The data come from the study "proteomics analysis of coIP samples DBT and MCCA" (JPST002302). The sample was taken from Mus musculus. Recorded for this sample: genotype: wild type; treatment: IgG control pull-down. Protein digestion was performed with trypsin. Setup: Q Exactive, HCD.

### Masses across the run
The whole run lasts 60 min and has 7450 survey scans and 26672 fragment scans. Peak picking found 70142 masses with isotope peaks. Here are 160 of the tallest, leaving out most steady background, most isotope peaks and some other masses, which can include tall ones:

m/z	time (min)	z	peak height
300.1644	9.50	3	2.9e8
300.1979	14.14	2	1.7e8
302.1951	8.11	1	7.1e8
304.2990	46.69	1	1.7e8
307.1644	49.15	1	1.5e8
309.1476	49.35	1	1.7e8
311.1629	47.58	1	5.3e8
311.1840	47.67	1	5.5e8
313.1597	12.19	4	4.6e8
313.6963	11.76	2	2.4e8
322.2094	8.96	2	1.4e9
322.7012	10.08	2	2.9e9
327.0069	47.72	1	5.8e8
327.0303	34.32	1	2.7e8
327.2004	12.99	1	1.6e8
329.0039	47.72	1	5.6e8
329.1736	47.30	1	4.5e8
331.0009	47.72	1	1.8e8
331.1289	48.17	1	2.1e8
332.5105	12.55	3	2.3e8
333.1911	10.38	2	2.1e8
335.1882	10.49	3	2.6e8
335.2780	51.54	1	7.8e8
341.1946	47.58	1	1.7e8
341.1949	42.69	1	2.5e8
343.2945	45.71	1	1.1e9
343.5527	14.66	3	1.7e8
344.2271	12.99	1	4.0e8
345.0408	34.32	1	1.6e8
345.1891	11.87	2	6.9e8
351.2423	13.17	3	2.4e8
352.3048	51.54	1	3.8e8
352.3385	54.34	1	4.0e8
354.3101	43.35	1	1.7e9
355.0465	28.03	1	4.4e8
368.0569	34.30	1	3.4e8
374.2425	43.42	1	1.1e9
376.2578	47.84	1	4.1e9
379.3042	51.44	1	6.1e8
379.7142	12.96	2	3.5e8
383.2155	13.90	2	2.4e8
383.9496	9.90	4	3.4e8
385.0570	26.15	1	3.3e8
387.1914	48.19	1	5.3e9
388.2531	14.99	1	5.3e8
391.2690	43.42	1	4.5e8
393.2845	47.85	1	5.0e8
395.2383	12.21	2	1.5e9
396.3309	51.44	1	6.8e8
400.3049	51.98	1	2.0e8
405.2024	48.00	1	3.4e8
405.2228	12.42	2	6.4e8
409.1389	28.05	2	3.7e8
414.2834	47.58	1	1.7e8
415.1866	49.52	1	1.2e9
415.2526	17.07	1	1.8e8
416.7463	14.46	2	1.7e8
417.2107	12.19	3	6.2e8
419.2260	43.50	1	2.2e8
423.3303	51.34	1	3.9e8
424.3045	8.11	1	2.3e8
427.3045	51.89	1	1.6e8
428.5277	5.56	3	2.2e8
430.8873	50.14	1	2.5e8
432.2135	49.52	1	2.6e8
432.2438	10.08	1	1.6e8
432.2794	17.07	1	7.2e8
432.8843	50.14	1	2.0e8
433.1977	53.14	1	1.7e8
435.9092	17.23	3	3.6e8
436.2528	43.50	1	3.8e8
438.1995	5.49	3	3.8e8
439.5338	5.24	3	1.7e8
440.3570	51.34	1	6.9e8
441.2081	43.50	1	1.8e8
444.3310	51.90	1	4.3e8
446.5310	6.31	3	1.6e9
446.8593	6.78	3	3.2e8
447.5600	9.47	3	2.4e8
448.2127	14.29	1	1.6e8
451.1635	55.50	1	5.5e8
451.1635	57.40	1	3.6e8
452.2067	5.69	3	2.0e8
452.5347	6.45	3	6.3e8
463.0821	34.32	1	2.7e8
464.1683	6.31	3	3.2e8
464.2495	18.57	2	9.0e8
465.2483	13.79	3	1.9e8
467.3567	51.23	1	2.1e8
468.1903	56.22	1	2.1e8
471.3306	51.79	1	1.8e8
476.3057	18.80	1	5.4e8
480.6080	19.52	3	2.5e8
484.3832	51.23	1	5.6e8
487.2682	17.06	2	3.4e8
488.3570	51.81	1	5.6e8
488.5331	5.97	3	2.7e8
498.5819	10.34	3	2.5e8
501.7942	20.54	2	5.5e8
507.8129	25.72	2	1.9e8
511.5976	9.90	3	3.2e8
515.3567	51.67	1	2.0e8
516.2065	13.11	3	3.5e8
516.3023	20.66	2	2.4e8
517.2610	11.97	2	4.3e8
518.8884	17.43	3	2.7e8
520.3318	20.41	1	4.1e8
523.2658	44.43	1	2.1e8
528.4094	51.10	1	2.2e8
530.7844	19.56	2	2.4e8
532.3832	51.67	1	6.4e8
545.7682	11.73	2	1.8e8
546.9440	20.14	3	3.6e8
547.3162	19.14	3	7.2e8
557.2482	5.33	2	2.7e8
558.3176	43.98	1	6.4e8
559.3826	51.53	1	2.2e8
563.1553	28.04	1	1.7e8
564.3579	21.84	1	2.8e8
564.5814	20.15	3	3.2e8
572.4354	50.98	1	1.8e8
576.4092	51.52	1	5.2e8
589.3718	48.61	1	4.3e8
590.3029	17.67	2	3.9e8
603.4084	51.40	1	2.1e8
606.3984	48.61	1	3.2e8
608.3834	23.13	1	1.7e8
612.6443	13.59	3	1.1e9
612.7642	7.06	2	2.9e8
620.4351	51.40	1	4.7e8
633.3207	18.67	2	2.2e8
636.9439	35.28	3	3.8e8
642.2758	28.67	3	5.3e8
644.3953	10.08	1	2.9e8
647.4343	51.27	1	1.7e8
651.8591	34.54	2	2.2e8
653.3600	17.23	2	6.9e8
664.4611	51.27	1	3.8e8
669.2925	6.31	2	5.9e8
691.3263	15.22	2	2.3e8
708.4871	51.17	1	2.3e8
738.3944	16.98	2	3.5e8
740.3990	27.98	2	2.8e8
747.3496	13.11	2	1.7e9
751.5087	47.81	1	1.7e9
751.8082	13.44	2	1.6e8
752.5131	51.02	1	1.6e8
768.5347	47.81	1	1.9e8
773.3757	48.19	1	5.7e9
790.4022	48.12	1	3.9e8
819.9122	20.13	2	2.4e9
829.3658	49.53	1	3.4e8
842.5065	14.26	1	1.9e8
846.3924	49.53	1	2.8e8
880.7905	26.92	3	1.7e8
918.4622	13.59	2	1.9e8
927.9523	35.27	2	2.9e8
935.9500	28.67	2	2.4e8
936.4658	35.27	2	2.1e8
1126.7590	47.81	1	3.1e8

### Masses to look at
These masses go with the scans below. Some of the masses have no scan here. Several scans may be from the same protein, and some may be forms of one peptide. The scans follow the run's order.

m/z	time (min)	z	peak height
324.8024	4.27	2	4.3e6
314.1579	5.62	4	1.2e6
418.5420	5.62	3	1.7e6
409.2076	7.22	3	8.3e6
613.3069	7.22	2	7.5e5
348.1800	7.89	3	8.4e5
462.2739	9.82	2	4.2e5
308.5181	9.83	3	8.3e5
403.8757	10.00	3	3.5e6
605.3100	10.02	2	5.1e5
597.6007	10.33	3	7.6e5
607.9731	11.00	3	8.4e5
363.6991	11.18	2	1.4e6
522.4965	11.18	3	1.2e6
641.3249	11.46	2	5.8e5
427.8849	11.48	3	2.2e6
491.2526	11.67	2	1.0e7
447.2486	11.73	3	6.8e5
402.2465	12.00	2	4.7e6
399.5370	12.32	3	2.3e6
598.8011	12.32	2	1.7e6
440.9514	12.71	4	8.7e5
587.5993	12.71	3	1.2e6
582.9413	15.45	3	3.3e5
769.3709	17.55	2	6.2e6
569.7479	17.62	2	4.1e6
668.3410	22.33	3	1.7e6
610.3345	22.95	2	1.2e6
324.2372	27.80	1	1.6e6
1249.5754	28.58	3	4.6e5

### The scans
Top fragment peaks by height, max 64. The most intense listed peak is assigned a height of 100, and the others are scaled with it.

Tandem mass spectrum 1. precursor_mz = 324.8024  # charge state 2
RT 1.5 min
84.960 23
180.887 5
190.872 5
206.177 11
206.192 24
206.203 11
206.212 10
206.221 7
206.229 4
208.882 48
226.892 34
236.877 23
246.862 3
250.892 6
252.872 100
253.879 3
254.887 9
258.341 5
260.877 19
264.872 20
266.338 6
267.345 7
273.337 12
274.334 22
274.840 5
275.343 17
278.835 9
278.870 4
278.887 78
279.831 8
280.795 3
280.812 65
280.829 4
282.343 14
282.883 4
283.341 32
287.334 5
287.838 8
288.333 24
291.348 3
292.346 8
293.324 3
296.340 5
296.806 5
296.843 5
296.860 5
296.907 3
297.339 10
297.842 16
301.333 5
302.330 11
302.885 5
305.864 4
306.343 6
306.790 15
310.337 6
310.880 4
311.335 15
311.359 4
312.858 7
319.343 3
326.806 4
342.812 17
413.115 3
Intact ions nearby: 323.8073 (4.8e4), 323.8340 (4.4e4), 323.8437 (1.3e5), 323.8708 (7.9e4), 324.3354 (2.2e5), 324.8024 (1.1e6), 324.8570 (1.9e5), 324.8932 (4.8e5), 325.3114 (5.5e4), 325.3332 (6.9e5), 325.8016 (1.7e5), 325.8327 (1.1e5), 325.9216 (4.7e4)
Peaks accounted for: no ion series assigned
Call: unassigned

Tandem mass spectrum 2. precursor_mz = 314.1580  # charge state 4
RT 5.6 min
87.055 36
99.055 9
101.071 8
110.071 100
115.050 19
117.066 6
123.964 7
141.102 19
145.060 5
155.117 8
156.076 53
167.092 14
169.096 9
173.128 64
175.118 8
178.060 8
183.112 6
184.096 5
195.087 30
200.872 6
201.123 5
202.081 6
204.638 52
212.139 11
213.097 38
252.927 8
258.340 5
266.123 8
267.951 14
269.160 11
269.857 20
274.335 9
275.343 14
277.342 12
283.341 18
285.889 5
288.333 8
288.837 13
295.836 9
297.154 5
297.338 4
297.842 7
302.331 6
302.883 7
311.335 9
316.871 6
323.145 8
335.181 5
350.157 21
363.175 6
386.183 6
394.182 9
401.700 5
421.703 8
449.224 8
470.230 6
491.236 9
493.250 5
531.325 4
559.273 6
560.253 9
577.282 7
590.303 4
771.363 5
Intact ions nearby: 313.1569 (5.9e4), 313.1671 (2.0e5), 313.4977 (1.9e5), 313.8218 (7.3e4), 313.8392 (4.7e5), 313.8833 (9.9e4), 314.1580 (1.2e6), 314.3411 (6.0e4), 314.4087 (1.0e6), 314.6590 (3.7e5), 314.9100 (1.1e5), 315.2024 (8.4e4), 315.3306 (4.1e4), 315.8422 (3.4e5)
Peaks accounted for:
156.076 → y1 +H
213.097 → y2 +G
350.157 → y3 +H
449.224 → y4 +V
577.282 → y5 +Q
771.363 → y7 +GH
386.183 → y7^2
421.703 → y8^2 +A
470.230 → y9^2 +P
115.050 → b2 +GG
202.081 → b3 +S
195.087 → y2-H2O
560.253 → y5-NH3
297.154 → b4-H2O
87.055 → a2
266.123 → internal-AGH
323.145 → internal-GHQ
363.175 → internal-PAGH
394.182 → internal-AGHQ
491.236 → internal-PAGHQ
590.303 → internal-PAGHQV
101.071 → Imm-Q
110.071 → Imm-H
Call: GGSLPAGHQVHGH 0.99
Source protein: Basement membrane-specific heparan sulfate proteoglycan core protein (Hspg2, Q05793)

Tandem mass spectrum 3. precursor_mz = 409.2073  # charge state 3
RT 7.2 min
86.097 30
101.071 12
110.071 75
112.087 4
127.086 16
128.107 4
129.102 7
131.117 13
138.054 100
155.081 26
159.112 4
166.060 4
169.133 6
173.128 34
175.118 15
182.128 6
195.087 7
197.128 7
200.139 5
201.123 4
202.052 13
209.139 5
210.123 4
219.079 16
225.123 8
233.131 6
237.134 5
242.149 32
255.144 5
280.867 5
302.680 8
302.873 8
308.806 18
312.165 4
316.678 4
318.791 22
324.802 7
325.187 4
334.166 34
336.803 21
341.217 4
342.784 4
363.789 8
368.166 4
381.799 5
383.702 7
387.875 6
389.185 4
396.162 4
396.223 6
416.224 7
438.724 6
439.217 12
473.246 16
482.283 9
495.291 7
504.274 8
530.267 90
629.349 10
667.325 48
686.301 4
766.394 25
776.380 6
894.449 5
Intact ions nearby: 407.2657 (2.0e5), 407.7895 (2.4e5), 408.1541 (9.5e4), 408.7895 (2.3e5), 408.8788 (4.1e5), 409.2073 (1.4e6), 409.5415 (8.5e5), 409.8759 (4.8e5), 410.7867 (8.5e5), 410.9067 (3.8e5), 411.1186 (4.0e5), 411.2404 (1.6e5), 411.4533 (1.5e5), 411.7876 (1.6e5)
Peaks accounted for:
175.118 → y1 +R
416.224 → y4 +SGP
473.246 → y5 +G
530.267 → y6 +G
667.325 → y7 +H
334.166 → y7^2
766.394 → y8 +V
383.702 → y8^2
894.449 → y9 +Q
504.274 → y10^2 +L
219.079 → b2 +AM(ox)
255.144 → y2-NH3
312.165 → y3-NH3
438.724 → y9-H2O^2
439.217 → y9-NH3^2
155.081 → b2-CH4SO
396.223 → b4-CH4SO
495.291 → b5-CH4SO
387.875 → precursor-CH4SO^3
195.087 → internal-HG
209.139 → internal-VH-CO
237.134 → internal-VH
242.149 → internal-LQ
341.217 → internal-LQV
389.185 → internal-M(ox)LQ
86.097 → Imm-L/I
101.071 → Imm-Q
110.071 → Imm-H
112.087 → Imm-R-NH3
Call: AM(ox)LQVHGGSGPR 0.99
Source protein: Basement membrane-specific heparan sulfate proteoglycan core protein (Hspg2, Q05793)

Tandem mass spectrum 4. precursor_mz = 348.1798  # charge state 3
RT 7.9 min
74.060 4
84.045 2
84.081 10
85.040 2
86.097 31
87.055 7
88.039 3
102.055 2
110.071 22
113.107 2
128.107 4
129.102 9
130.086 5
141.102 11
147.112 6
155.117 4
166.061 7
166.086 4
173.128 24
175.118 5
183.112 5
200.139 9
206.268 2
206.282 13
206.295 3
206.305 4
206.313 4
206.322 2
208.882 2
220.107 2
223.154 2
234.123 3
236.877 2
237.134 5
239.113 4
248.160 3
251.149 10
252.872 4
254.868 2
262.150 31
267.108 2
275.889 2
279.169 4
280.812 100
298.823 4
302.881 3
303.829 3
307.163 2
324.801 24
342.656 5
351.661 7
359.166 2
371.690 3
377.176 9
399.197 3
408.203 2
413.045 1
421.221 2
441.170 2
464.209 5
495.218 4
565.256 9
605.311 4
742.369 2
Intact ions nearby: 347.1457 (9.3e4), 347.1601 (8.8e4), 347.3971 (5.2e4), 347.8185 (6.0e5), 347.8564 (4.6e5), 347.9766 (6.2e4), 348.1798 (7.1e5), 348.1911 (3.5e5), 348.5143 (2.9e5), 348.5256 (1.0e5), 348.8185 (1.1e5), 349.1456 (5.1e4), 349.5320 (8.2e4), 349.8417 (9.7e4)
Peaks accounted for:
175.118 → y1 +R
262.150 → y2 +S
377.176 → y3 +N(deam)
464.209 → y4 +S
565.256 → y5 +T
351.661 → y6^2 +H
408.203 → y7^2 +I
359.166 → y3-H2O
342.656 → y6-H2O^2
399.197 → y7-H2O^2
87.055 → a1
200.139 → a2
441.170 → internal-HTSN(deam)
74.060 → Imm-T
86.097 → Imm-L/I
110.071 → Imm-H
Call: NLIHTSN(deam)SR 0.99
Source protein: Basement membrane-specific heparan sulfate proteoglycan core protein (Hspg2, Q05793)

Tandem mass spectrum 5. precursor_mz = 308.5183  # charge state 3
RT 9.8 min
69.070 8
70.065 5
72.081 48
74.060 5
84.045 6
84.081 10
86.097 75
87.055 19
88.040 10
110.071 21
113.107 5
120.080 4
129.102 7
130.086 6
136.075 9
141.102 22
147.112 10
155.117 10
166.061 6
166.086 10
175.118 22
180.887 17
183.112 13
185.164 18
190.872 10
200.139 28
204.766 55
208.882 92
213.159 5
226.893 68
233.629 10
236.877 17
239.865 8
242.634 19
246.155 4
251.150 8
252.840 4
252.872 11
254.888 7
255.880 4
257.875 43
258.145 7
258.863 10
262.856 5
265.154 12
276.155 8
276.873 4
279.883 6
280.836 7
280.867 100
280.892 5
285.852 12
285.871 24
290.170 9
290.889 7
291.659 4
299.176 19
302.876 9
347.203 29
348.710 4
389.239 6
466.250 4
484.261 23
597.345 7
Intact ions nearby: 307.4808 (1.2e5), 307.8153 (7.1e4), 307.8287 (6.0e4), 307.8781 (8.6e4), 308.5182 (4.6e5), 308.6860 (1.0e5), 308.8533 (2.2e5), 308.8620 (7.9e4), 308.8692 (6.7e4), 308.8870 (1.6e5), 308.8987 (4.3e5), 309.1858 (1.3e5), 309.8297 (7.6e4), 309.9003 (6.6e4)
Peaks accounted for:
175.118 → y1 +R
246.155 → y2 +A
347.203 → y3 +T
484.261 → y4 +H
242.634 → y4^2
597.345 → y5 +L
299.176 → y5^2
348.710 → y6^2 +V
466.250 → y4-H2O
233.629 → y4-H2O^2
290.170 → y5-H2O^2
87.055 → a1
200.139 → a2
72.081 → Imm-V
74.060 → Imm-T
86.097 → Imm-L/I
110.071 → Imm-H
Call: NLVLHTAR 0.99
Source protein: Basement membrane-specific heparan sulfate proteoglycan core protein (Hspg2, Q05793)

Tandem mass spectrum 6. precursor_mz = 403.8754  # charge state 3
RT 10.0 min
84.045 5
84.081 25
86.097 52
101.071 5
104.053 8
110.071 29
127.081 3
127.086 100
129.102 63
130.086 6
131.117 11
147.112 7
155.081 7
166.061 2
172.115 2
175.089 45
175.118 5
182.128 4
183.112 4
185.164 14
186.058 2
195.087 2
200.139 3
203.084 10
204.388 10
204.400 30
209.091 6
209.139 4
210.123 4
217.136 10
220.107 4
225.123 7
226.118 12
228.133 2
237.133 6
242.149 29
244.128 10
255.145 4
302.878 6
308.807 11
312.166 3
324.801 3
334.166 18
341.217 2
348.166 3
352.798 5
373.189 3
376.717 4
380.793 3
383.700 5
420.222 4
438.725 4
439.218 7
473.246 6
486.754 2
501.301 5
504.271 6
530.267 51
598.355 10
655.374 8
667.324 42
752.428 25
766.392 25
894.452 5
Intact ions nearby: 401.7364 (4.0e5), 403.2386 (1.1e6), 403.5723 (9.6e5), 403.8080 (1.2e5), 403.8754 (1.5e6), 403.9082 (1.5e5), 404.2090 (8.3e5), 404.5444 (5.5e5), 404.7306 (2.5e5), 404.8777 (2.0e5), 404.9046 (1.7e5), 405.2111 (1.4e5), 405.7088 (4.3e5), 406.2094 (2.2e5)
Against scan 3, this peptide measures about 16.00 Da lighter. The peaks in common include scan 3's y5, y6, y7, y7^2, y8, y8^2, y9 and y10^2. Moved by the same mass: that scan's b2 to 203.084.
Peaks accounted for:
175.118 → y1 +R
473.246 → y5
530.267 → y6 +G
667.324 → y7 +H
334.166 → y7^2
766.392 → y8 +V
383.700 → y8^2
894.452 → y9 +Q
504.271 → y10^2 +L
203.084 → b2 +AM
255.145 → y2-NH3
312.166 → y3-NH3
438.725 → y9-H2O^2
439.218 → y9-NH3^2
175.089 → a2
341.217 → internal-LQV
373.189 → internal-MLQ
84.045 → Imm-Q-NH3
86.097 → Imm-L/I
101.071 → Imm-Q
104.053 → Imm-M
110.071 → Imm-H
Call: AMLQVHGGSGPR 0.99
Source protein: Basement membrane-specific heparan sulfate proteoglycan core protein (Hspg2, Q05793)
Likely also present: VLDKPGPPASVK (3+), giving y1 147.112, y5 501.301, y6 598.355, y7 655.374, y8 752.428

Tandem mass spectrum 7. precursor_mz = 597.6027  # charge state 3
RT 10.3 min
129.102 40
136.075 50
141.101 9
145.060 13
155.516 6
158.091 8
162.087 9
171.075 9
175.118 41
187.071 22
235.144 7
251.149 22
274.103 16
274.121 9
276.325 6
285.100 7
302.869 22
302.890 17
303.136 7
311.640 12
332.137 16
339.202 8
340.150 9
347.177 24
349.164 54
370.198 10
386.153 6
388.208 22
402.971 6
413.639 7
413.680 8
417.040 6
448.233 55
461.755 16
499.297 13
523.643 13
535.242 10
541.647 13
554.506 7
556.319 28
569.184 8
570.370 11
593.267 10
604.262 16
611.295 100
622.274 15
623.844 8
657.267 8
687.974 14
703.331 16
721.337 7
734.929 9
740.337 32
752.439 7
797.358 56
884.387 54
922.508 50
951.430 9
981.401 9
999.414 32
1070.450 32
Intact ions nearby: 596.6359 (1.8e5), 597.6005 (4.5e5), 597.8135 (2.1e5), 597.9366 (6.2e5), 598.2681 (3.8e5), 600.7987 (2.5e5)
Peaks accounted for:
175.118 → y1 +R
349.164 → y2 +C(pam)
448.233 → y3 +V
611.295 → y4 +Y
740.337 → y5 +E
797.358 → y6 +G
884.387 → y7 +S
999.414 → y8 +D
1070.450 → y9 +A
251.149 → b2 +LH
388.208 → b3 +H
535.242 → b4 +M(ox)
622.274 → b5 +S
311.640 → b5^2
721.337 → b6 +V
158.091 → y1-NH3
332.137 → y2-NH3
981.401 → y8-H2O
370.198 → b3-H2O
604.262 → b5-H2O
703.331 → b6-H2O
145.060 → internal-SG
187.071 → internal-AD
274.103 → internal-ADS
274.121 → internal-VC(pam)
285.100 → internal-HM(ox)
136.075 → Imm-Y
Call: LHHM(ox)SVADSGEYVC(pam)R 0.90
Source protein: Basement membrane-specific heparan sulfate proteoglycan core protein (Hspg2, Q05793)

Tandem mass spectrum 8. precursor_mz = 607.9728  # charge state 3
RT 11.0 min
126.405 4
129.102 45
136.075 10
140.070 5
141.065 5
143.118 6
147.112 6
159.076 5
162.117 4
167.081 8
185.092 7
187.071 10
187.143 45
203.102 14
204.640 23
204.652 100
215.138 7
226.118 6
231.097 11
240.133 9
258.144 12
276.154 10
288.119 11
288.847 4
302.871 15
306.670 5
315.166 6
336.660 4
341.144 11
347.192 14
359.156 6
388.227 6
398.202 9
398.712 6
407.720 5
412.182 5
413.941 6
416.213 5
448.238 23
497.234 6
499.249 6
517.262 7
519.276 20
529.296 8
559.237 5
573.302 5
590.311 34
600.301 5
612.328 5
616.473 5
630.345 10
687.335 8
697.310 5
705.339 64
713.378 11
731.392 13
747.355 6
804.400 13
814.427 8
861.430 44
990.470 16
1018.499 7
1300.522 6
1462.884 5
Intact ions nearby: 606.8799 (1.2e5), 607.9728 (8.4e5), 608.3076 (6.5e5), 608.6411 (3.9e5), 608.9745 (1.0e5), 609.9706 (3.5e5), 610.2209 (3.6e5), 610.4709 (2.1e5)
Peaks accounted for:
147.112 → y1 +K
276.154 → y2 +E
347.192 → y3 +A
448.238 → y4 +T
519.276 → y5 +A
590.311 → y6 +A
705.339 → y7 +D
804.400 → y8 +V
861.430 → y9 +G
990.470 → y10 +E
215.138 → b2 +TL
529.296 → b5 +KGE
630.345 → b6 +T
731.392 → b7 +T
1018.499 → b10 +TEG
129.102 → y1-H2O
258.144 → y2-H2O
687.335 → y7-H2O
612.328 → b6-H2O
306.670 → b6-H2O^2
713.378 → b7-H2O
814.427 → b8-H2O
407.720 → b8-H2O^2
187.143 → a2
159.076 → internal-GE-CO
185.092 → internal-TT-H2O
187.071 → internal-GE
203.102 → internal-TT
231.097 → internal-ET
288.119 → internal-GET
315.166 → internal-KGE
359.156 → internal-DAAT
416.213 → internal-KGET
Call: TLKGETTTEGVDAATAEK 0.75

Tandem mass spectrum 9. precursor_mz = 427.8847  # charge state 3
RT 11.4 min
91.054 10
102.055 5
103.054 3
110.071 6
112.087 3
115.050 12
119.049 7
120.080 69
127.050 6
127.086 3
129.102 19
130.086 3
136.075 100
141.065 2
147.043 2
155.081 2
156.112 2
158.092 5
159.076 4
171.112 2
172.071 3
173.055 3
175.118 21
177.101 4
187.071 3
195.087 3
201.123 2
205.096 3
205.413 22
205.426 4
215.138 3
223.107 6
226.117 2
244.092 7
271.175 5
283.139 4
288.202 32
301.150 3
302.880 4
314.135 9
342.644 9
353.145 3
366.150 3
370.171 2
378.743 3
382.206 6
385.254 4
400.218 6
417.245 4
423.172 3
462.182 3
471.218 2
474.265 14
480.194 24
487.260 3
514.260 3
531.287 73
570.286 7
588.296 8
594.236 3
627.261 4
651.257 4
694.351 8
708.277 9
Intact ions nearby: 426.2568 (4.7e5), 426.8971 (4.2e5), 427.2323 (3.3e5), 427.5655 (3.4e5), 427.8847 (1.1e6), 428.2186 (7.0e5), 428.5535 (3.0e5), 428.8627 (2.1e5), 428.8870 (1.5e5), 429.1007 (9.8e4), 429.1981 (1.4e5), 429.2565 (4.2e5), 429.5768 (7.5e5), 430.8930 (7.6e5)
Peaks accounted for:
175.118 → y1 +R
288.202 → y2 +L
417.245 → y3 +E
474.265 → y4 +G
531.287 → y5 +G
694.351 → y6 +Y
173.055 → b2 +GD
301.150 → b3 +K
400.218 → b4 +V
588.296 → b6 +TS
158.092 → y1-NH3
271.175 → y2-NH3
514.260 → y5-NH3
283.139 → b3-H2O
382.206 → b4-H2O
570.286 → b6-H2O
115.050 → internal-GG
159.076 → internal-GE-CO
187.071 → internal-GE
201.123 → internal-VT
244.092 → internal-GGE
102.055 → Imm-E
112.087 → Imm-R-NH3
136.075 → Imm-Y
Call: GDKVTSYGGELR 0.99
Source protein: Basement membrane-specific heparan sulfate proteoglycan core protein (Hspg2, Q05793)

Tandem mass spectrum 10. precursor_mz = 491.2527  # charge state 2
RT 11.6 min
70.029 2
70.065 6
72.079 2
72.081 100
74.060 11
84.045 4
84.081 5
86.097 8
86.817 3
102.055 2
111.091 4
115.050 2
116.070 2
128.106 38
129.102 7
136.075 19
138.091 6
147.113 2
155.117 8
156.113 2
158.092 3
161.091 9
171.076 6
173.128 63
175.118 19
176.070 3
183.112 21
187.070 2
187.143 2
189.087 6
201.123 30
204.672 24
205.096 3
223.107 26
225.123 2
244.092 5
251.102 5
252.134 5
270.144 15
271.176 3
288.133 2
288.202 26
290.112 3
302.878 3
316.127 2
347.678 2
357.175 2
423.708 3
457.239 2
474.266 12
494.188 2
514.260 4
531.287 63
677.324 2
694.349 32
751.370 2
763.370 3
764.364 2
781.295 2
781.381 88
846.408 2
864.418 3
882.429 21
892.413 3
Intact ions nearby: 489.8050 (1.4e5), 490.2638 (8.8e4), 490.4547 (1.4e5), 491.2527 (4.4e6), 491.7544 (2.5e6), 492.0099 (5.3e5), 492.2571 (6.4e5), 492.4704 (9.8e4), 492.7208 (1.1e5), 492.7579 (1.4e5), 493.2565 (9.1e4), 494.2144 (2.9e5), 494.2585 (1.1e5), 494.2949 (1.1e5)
Relative to scan 9, the neutral mass is about 300.14 Da lighter. The peaks in common include scan 9's y1, y2, y4, y5 and y6.
Peaks accounted for:
175.118 → y1 +R
288.202 → y2 +L
474.266 → y4 +GE
531.287 → y5 +G
694.349 → y6 +Y
347.678 → y6^2
781.381 → y7 +S
882.429 → y8 +T
201.123 → b2 +VT
158.092 → y1-NH3
271.176 → y2-NH3
457.239 → y4-NH3
514.260 → y5-NH3
677.324 → y6-NH3
763.370 → y7-H2O
864.418 → y8-H2O
183.112 → b2-H2O
270.144 → b3-H2O
173.128 → a2
115.050 → internal-GG
161.091 → internal-TS-CO
171.076 → internal-TS-H2O
187.070 → internal-GE
189.087 → internal-TS
223.107 → internal-SY-CO
244.092 → internal-GGE
251.102 → internal-SY
357.175 → internal-GGEL
72.081 → Imm-V
74.060 → Imm-T
84.045 → Imm-E-H2O
86.097 → Imm-L/I
102.055 → Imm-E
136.075 → Imm-Y
Call: VTSYGGELR 0.99
Source protein: Basement membrane-specific heparan sulfate proteoglycan core protein (Hspg2, Q05793)

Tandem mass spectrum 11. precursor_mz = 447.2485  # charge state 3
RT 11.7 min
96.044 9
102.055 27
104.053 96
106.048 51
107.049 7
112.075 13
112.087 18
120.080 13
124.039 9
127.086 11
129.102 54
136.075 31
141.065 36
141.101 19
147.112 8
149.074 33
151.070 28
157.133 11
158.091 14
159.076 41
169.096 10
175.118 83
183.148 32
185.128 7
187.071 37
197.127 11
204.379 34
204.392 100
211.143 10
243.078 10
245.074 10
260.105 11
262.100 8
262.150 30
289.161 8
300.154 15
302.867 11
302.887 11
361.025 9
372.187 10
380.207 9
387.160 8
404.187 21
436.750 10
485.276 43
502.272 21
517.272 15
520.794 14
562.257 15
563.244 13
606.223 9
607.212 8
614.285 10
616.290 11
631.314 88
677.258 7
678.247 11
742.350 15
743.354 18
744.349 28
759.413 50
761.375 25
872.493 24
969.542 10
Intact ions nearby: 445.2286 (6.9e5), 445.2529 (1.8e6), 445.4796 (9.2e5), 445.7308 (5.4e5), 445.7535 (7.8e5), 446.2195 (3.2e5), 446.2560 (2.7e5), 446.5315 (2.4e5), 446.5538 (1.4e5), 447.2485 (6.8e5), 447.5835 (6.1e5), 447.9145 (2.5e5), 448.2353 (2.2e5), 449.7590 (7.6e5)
Peaks accounted for:
175.118 → y1 +R
289.161 → y2 +N
502.272 → y4 +NV
631.314 → y5 +E
759.413 → y6 +K
380.207 → y6^2
872.493 → y7 +L
436.750 → y7^2
969.542 → y8 +P
485.276 → y8^2
520.794 → y9^2 +A
187.071 → b2 +GE
300.154 → b3 +I
158.091 → y1-NH3
614.285 → y5-NH3
159.076 → a2
372.187 → internal-KEN
102.055 → Imm-E
112.087 → Imm-R-NH3
Call: GEIAPLKENVNR 0.99
Source protein: Dystrophin (Dmd, P11531)

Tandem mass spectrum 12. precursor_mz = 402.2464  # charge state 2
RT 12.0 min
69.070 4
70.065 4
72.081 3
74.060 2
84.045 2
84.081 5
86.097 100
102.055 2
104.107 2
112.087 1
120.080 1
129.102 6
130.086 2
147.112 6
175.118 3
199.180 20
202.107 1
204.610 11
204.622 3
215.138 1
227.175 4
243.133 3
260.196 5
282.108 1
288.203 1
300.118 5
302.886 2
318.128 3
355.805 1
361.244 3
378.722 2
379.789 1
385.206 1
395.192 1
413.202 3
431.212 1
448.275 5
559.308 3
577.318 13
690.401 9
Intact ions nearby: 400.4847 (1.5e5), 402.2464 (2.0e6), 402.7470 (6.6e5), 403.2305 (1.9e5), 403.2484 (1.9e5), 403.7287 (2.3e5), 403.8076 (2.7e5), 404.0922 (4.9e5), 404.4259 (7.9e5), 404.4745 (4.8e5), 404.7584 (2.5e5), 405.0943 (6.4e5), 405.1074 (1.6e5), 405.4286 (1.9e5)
Peaks accounted for:
147.112 → y1 +K
260.196 → y2 +L
361.244 → y3 +T
448.275 → y4 +S
577.318 → y5 +E
690.401 → y6 +L
227.175 → b2 +IL
129.102 → y1-H2O
130.086 → y1-NH3
559.308 → y5-H2O
199.180 → a2
215.138 → internal-TL
243.133 → internal-LE
300.118 → internal-EST-H2O
318.128 → internal-EST
431.212 → internal-LEST
74.060 → Imm-T
84.045 → Imm-E-H2O
84.081 → Imm-K-NH3
86.097 → Imm-L/I
102.055 → Imm-E
Call: ILESTLK 0.95
Source protein: Vitamin D-binding protein (GC, Q3MHN5, Bos taurus), a common contaminant

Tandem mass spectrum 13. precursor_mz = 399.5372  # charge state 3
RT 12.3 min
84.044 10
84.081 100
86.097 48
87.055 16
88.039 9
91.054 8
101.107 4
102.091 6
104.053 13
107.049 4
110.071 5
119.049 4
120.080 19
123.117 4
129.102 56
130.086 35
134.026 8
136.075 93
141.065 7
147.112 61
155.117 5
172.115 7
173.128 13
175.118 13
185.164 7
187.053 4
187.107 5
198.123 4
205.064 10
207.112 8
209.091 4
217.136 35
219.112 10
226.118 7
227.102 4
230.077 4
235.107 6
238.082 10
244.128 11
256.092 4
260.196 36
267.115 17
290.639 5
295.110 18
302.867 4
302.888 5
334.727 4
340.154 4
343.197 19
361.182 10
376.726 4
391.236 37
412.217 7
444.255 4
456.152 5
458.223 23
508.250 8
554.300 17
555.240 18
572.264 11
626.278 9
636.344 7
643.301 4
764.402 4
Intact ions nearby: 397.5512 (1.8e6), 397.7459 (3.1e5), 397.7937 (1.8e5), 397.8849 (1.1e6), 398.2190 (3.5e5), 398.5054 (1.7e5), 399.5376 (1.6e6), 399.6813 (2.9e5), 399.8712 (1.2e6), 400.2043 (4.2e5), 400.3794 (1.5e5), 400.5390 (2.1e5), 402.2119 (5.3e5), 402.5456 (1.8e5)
Peaks accounted for:
147.112 → y1 +K
260.196 → y2 +I
391.236 → y3 +M
554.300 → y4 +Y
244.128 → b2 +KD
343.197 → b3 +V
458.223 → b4 +D
572.264 → b5 +N
643.301 → b6 +A
129.102 → y1-H2O
130.086 → y1-NH3
226.118 → b2-H2O
227.102 → b2-NH3
555.240 → b5-NH3
626.278 → b6-NH3
101.107 → a1
207.112 → internal-AY-CO
230.077 → internal-DN
235.107 → internal-AY
267.115 → internal-YM-CO
295.110 → internal-YM
84.081 → Imm-K-NH3
86.097 → Imm-L/I
87.055 → Imm-N
88.039 → Imm-D
104.053 → Imm-M
136.075 → Imm-Y
Call: KDVDNAYMIK 0.99
Source protein: Keratin, type II cytoskeletal 2 epidermal (KRT2, P35908, Homo sapiens) (or a close relative), a common contaminant

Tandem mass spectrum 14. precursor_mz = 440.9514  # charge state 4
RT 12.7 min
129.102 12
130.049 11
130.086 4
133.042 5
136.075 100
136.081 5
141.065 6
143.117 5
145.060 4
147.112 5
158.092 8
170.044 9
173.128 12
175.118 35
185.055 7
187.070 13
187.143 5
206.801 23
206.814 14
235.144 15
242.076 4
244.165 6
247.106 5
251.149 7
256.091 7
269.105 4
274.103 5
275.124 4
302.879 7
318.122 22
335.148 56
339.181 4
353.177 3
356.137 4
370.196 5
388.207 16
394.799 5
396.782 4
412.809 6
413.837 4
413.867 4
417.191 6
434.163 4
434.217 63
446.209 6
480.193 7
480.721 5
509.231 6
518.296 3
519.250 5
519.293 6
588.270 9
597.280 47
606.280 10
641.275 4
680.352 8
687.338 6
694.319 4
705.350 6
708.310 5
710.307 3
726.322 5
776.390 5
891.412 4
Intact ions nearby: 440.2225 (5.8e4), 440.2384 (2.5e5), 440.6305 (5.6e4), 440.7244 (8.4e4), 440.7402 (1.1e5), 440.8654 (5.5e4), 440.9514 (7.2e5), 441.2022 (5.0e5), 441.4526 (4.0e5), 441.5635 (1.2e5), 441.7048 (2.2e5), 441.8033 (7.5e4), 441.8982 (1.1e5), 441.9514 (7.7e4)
Against scan 7, the neutral mass is about 30.01 Da lighter. The peaks in common include that scan's b2, b3 and y1.
Peaks accounted for:
175.118 → y1 +R
335.148 → y2 +C(cam)
434.217 → y3 +V
597.280 → y4 +Y
726.322 → y5 +E
251.149 → b2 +LH
388.207 → b3 +H
519.250 → b4 +M
606.280 → b5 +S
705.350 → b6 +V
353.177 → b6^2
776.390 → b7 +A
891.412 → b8 +D
446.209 → b8^2
158.092 → y1-NH3
318.122 → y2-NH3
417.191 → y3-NH3
708.310 → y5-H2O
370.196 → b3-H2O
588.270 → b5-H2O
687.338 → b6-H2O
480.721 → b9-H2O^2
509.231 → b10-H2O^2
145.060 → internal-SG
187.070 → internal-AD
256.091 → internal-ADS-H2O
269.105 → internal-HM
274.103 → internal-ADS
275.124 → internal-HH
356.137 → internal-HMS
133.042 → Imm-C(cam)
136.075 → Imm-Y
Call: LHHMSVADSGEYVC(cam)R 0.99
Source protein: Basement membrane-specific heparan sulfate proteoglycan core protein (Hspg2, Q05793)

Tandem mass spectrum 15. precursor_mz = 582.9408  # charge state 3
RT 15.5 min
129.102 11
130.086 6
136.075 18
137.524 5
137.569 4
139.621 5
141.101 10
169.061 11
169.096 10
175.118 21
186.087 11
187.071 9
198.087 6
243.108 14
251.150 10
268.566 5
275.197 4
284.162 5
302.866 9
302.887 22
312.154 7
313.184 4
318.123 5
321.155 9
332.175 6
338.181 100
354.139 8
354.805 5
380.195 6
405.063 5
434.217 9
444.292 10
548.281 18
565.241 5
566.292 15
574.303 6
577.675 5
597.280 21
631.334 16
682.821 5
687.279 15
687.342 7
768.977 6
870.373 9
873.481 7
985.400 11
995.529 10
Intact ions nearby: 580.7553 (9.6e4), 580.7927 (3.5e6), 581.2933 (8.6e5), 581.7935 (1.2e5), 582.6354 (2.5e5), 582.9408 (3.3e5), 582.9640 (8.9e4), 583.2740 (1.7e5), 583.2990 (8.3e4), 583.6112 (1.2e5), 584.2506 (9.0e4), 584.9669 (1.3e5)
Peaks accounted for:
175.118 → y1 +R
434.217 → y3 +VC(cam)
597.280 → y4 +Y
870.373 → y7 +SGE
985.400 → y8 +D
251.150 → b2 +LH
380.195 → b3 +Q(deam)
566.292 → b5 +VS
332.175 → b6^2 +P
318.123 → y2-NH3
548.281 → b5-H2O
284.162 → internal-VSP
312.154 → internal-PVD
136.075 → Imm-Y
Call: LHQ(deam)VSPVDSGEYVC(cam)R 0.98
Source protein: a variant or close relative of Basement membrane-specific heparan sulfate proteoglycan core protein (Hspg2, Q05793)

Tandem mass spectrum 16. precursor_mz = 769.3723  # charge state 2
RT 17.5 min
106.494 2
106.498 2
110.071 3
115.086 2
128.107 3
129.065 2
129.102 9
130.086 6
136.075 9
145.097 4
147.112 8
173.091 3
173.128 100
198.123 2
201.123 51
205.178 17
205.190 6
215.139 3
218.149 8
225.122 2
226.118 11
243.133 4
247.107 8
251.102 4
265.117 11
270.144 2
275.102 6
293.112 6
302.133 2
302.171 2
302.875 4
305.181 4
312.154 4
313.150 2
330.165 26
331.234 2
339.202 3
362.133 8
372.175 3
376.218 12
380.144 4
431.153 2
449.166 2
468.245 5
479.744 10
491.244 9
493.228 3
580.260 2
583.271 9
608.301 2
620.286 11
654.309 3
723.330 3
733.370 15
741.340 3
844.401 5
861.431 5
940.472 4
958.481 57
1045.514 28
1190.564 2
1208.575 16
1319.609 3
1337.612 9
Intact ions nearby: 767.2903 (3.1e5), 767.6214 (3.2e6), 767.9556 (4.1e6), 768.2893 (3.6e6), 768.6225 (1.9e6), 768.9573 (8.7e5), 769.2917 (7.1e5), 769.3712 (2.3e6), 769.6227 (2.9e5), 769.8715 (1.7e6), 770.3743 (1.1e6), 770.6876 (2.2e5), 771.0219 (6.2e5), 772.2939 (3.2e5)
Peaks accounted for:
147.112 → y1 +K
218.149 → y2 +A
305.181 → y3 +S
376.218 → y4 +A
491.244 → y5 +D
620.286 → y6 +E
733.370 → y7 +L
861.431 → y8 +Q
958.481 → y9 +P
479.744 → y9^2
1045.514 → y10 +S
1208.575 → y11 +Y
1337.612 → y12 +E
201.123 → b2 +SI
330.165 → b3 +E
493.228 → b4 +Y
580.260 → b5 +S
129.102 → y1-H2O
130.086 → y1-NH3
844.401 → y8-NH3
940.472 → y9-H2O
1190.564 → y11-H2O
1319.609 → y12-H2O
312.154 → b3-H2O
173.128 → a2
302.171 → a3
198.123 → internal-PQ-CO
215.139 → internal-IE-CO
225.122 → internal-IE-H2O
226.118 → internal-PQ
243.133 → internal-IE
251.102 → internal-YS
265.117 → internal-EY-CO
275.102 → internal-EY-H2O
293.112 → internal-EY
313.150 → internal-SPQ
339.202 → internal-PQL
362.133 → internal-EYS-H2O
380.144 → internal-EYS
468.245 → internal-PQLE
583.271 → internal-PQLED
654.309 → internal-PQLEDA
136.075 → Imm-Y
Call: SIEYSPQLEDASAK 0.99
Source protein: Basement membrane-specific heparan sulfate proteoglycan core protein (Hspg2, Q05793)

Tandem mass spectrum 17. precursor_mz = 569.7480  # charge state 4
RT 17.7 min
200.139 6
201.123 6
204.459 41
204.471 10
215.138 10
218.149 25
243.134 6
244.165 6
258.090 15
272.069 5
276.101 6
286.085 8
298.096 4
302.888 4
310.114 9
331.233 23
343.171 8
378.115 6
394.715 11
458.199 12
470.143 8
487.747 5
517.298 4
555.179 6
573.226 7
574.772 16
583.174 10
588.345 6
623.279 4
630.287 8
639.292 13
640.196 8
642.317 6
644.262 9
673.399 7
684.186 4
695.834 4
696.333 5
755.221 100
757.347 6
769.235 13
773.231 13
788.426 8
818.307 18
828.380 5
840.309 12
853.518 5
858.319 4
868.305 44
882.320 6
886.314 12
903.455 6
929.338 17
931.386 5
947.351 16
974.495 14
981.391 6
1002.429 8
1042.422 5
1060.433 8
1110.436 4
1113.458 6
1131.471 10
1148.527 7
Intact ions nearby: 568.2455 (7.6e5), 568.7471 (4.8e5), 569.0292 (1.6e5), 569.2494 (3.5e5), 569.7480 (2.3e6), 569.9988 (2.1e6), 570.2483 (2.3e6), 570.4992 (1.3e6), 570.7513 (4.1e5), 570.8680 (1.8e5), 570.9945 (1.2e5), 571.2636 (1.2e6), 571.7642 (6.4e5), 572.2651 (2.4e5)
Peaks accounted for:
218.149 → y2 +AK
331.233 → y3 +L
1148.527 → y10
574.772 → y10^2
639.292 → y11^2 +E
695.834 → y12^2 +L
773.231 → b6
886.314 → b7 +L
200.139 → y2-H2O
201.123 → y2-NH3
630.287 → y11-H2O^2
286.085 → b2-H2O
583.174 → b4-H2O
640.196 → b5-H2O
755.221 → b6-H2O
378.115 → b6-H2O^2
868.305 → b7-H2O
981.391 → b8-H2O
1110.436 → b9-H2O
276.101 → a2
858.319 → a7
215.138 → internal-LE-CO
243.134 → internal-LE
298.096 → internal-C(cam)H
310.114 → internal-HGD
343.171 → internal-DRA
458.199 → internal-ADDR
470.143 → internal-C(cam)HGD
696.333 → y12^2 13C
Call: E(me)C(cam)C(cam)HGDLLEC(cam)ADDRAELAK 0.35
Source protein: Albumin (Alb, P07724), if the peptide is right

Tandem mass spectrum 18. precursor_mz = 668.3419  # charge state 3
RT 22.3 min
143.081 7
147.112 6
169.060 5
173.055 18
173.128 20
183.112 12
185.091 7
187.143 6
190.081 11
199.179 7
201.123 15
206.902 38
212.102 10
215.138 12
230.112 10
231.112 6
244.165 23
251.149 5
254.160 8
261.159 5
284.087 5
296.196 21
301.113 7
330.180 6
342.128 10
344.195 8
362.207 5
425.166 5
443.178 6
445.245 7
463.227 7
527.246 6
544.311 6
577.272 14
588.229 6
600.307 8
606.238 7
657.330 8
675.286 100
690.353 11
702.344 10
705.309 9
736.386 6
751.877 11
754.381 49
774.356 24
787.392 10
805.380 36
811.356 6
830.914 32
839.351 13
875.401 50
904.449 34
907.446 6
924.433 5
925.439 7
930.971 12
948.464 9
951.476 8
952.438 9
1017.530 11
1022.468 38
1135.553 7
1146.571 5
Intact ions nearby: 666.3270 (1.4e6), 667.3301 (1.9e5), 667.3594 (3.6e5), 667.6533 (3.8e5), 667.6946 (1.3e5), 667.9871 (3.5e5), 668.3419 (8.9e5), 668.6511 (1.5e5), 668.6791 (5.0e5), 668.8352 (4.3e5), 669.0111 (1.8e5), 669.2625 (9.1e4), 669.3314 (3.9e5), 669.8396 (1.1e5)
Peaks accounted for:
600.307 → y6
657.330 → y7 +G
754.381 → y8 +P
702.344 → y14^2
751.877 → y15^2 +V
787.392 → y16^2 +A
830.914 → y17^2 +S
930.971 → y19^2 +SI
143.081 → b2 +AA
230.112 → b3 +S
951.476 → b10
254.160 → y2-H2O
212.102 → b3-H2O
Call: AASISAVSLEVAQPGPSSGPR with a sodium ion in place of a proton (+21.982 Da); the site is not settled 0.90
Source protein: a variant or close relative of Basement membrane-specific heparan sulfate proteoglycan core protein (Hspg2, Q05793)

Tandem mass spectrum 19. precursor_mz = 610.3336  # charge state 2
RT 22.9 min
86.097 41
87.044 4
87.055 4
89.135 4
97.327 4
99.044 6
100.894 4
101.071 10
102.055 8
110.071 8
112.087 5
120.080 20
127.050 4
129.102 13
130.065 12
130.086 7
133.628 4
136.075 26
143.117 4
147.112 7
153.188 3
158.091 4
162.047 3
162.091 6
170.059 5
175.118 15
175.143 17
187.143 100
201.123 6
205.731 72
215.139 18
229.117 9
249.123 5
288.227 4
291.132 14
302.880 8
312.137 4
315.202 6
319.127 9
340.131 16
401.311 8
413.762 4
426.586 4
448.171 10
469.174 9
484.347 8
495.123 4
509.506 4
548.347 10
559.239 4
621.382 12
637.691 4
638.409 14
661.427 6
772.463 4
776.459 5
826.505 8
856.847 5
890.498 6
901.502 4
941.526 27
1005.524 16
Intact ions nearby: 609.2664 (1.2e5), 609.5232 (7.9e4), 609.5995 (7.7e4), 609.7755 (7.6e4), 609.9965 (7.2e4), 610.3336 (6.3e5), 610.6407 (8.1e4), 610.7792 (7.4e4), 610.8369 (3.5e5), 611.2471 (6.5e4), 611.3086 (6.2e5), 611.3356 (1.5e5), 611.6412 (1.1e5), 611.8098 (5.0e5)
Peaks accounted for: no ion series assigned
Call: not identified

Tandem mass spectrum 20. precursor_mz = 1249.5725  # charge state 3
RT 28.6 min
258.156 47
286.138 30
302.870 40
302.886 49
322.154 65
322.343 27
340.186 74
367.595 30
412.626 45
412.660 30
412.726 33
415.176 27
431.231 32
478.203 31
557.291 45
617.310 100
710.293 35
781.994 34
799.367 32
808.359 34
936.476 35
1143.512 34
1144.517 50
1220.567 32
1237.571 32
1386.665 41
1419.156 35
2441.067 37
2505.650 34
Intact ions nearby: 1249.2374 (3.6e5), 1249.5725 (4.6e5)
Peaks accounted for:
1419.156 → y29^2
1143.512 → b10
1144.517 → b10 13C
Call: YC(cam)INSASLSFTPADSSEAEGSGIKESGSPAAADRAEL picked at isotope +1 0.40
Source protein: Methionine-R-sulfoxide reductase B3, mitochondrial (Msrb3, Q8BU85), if the peptide is right

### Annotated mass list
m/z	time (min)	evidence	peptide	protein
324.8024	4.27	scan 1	unknown	-
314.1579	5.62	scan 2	GGSLPAGHQVHGH	Hspg2
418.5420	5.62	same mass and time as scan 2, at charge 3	GGSLPAGHQVHGH	Hspg2
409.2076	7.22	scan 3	AM(ox)LQVHGGSGPR	Hspg2
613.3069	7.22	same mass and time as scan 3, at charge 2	AM(ox)LQVHGGSGPR	Hspg2
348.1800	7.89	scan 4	NLIHTSN(deam)SR	Hspg2
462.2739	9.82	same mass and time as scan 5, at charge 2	NLVLHTAR	Hspg2
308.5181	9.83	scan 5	NLVLHTAR	Hspg2
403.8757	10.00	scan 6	AMLQVHGGSGPR	Hspg2
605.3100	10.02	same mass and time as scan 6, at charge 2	AMLQVHGGSGPR	Hspg2
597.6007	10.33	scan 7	LHHM(ox)SVADSGEYVC(pam)R	Hspg2
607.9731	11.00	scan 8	TLKGETTTEGVDAATAEK (uncertain)	-
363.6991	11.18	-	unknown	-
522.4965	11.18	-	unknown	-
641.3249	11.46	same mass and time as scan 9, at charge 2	GDKVTSYGGELR	Hspg2
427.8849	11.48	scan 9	GDKVTSYGGELR	Hspg2
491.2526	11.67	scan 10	VTSYGGELR	Hspg2
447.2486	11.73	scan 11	GEIAPLKENVNR	Dmd
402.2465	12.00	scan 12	ILESTLK	GC of Bos taurus, a contaminant
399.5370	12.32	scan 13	KDVDNAYMIK	KRT2 of Homo sapiens (or a close relative), a contaminant
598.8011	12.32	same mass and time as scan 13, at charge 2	KDVDNAYMIK	KRT2 of Homo sapiens (or a close relative), a contaminant
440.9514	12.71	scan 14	LHHMSVADSGEYVC(cam)R	Hspg2
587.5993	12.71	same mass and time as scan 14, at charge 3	LHHMSVADSGEYVC(cam)R	Hspg2
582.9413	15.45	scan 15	LHQ(deam)VSPVDSGEYVC(cam)R	a variant or close relative of Hspg2
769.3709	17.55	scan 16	SIEYSPQLEDASAK	Hspg2
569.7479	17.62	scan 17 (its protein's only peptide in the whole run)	E(me)C(cam)C(cam)HGDLLEC(cam)ADDRAELAK (only a guess)	Alb, if the peptide is right (rests on one peptide)
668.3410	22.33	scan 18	AASISAVSLEVAQPGPSSGPR plus a sodium ion in place of a proton (+21.982 Da), site not determined	a variant or close relative of Hspg2
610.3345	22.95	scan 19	unknown	-
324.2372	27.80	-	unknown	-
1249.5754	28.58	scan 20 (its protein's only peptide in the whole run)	YC(cam)INSASLSFTPADSSEAEGSGIKESGSPAAADRAEL picked at isotope +1 (only a guess)	Msrb3, if the peptide is right (rests on one peptide)

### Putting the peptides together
- Scans 2, 3, 4, 5, 6, 7, 9, 10, 14, 15, 16 and 18: 10 peptides of Basement membrane-specific heparan sulfate proteoglycan core protein (Hspg2, Q05793) or of its close relatives.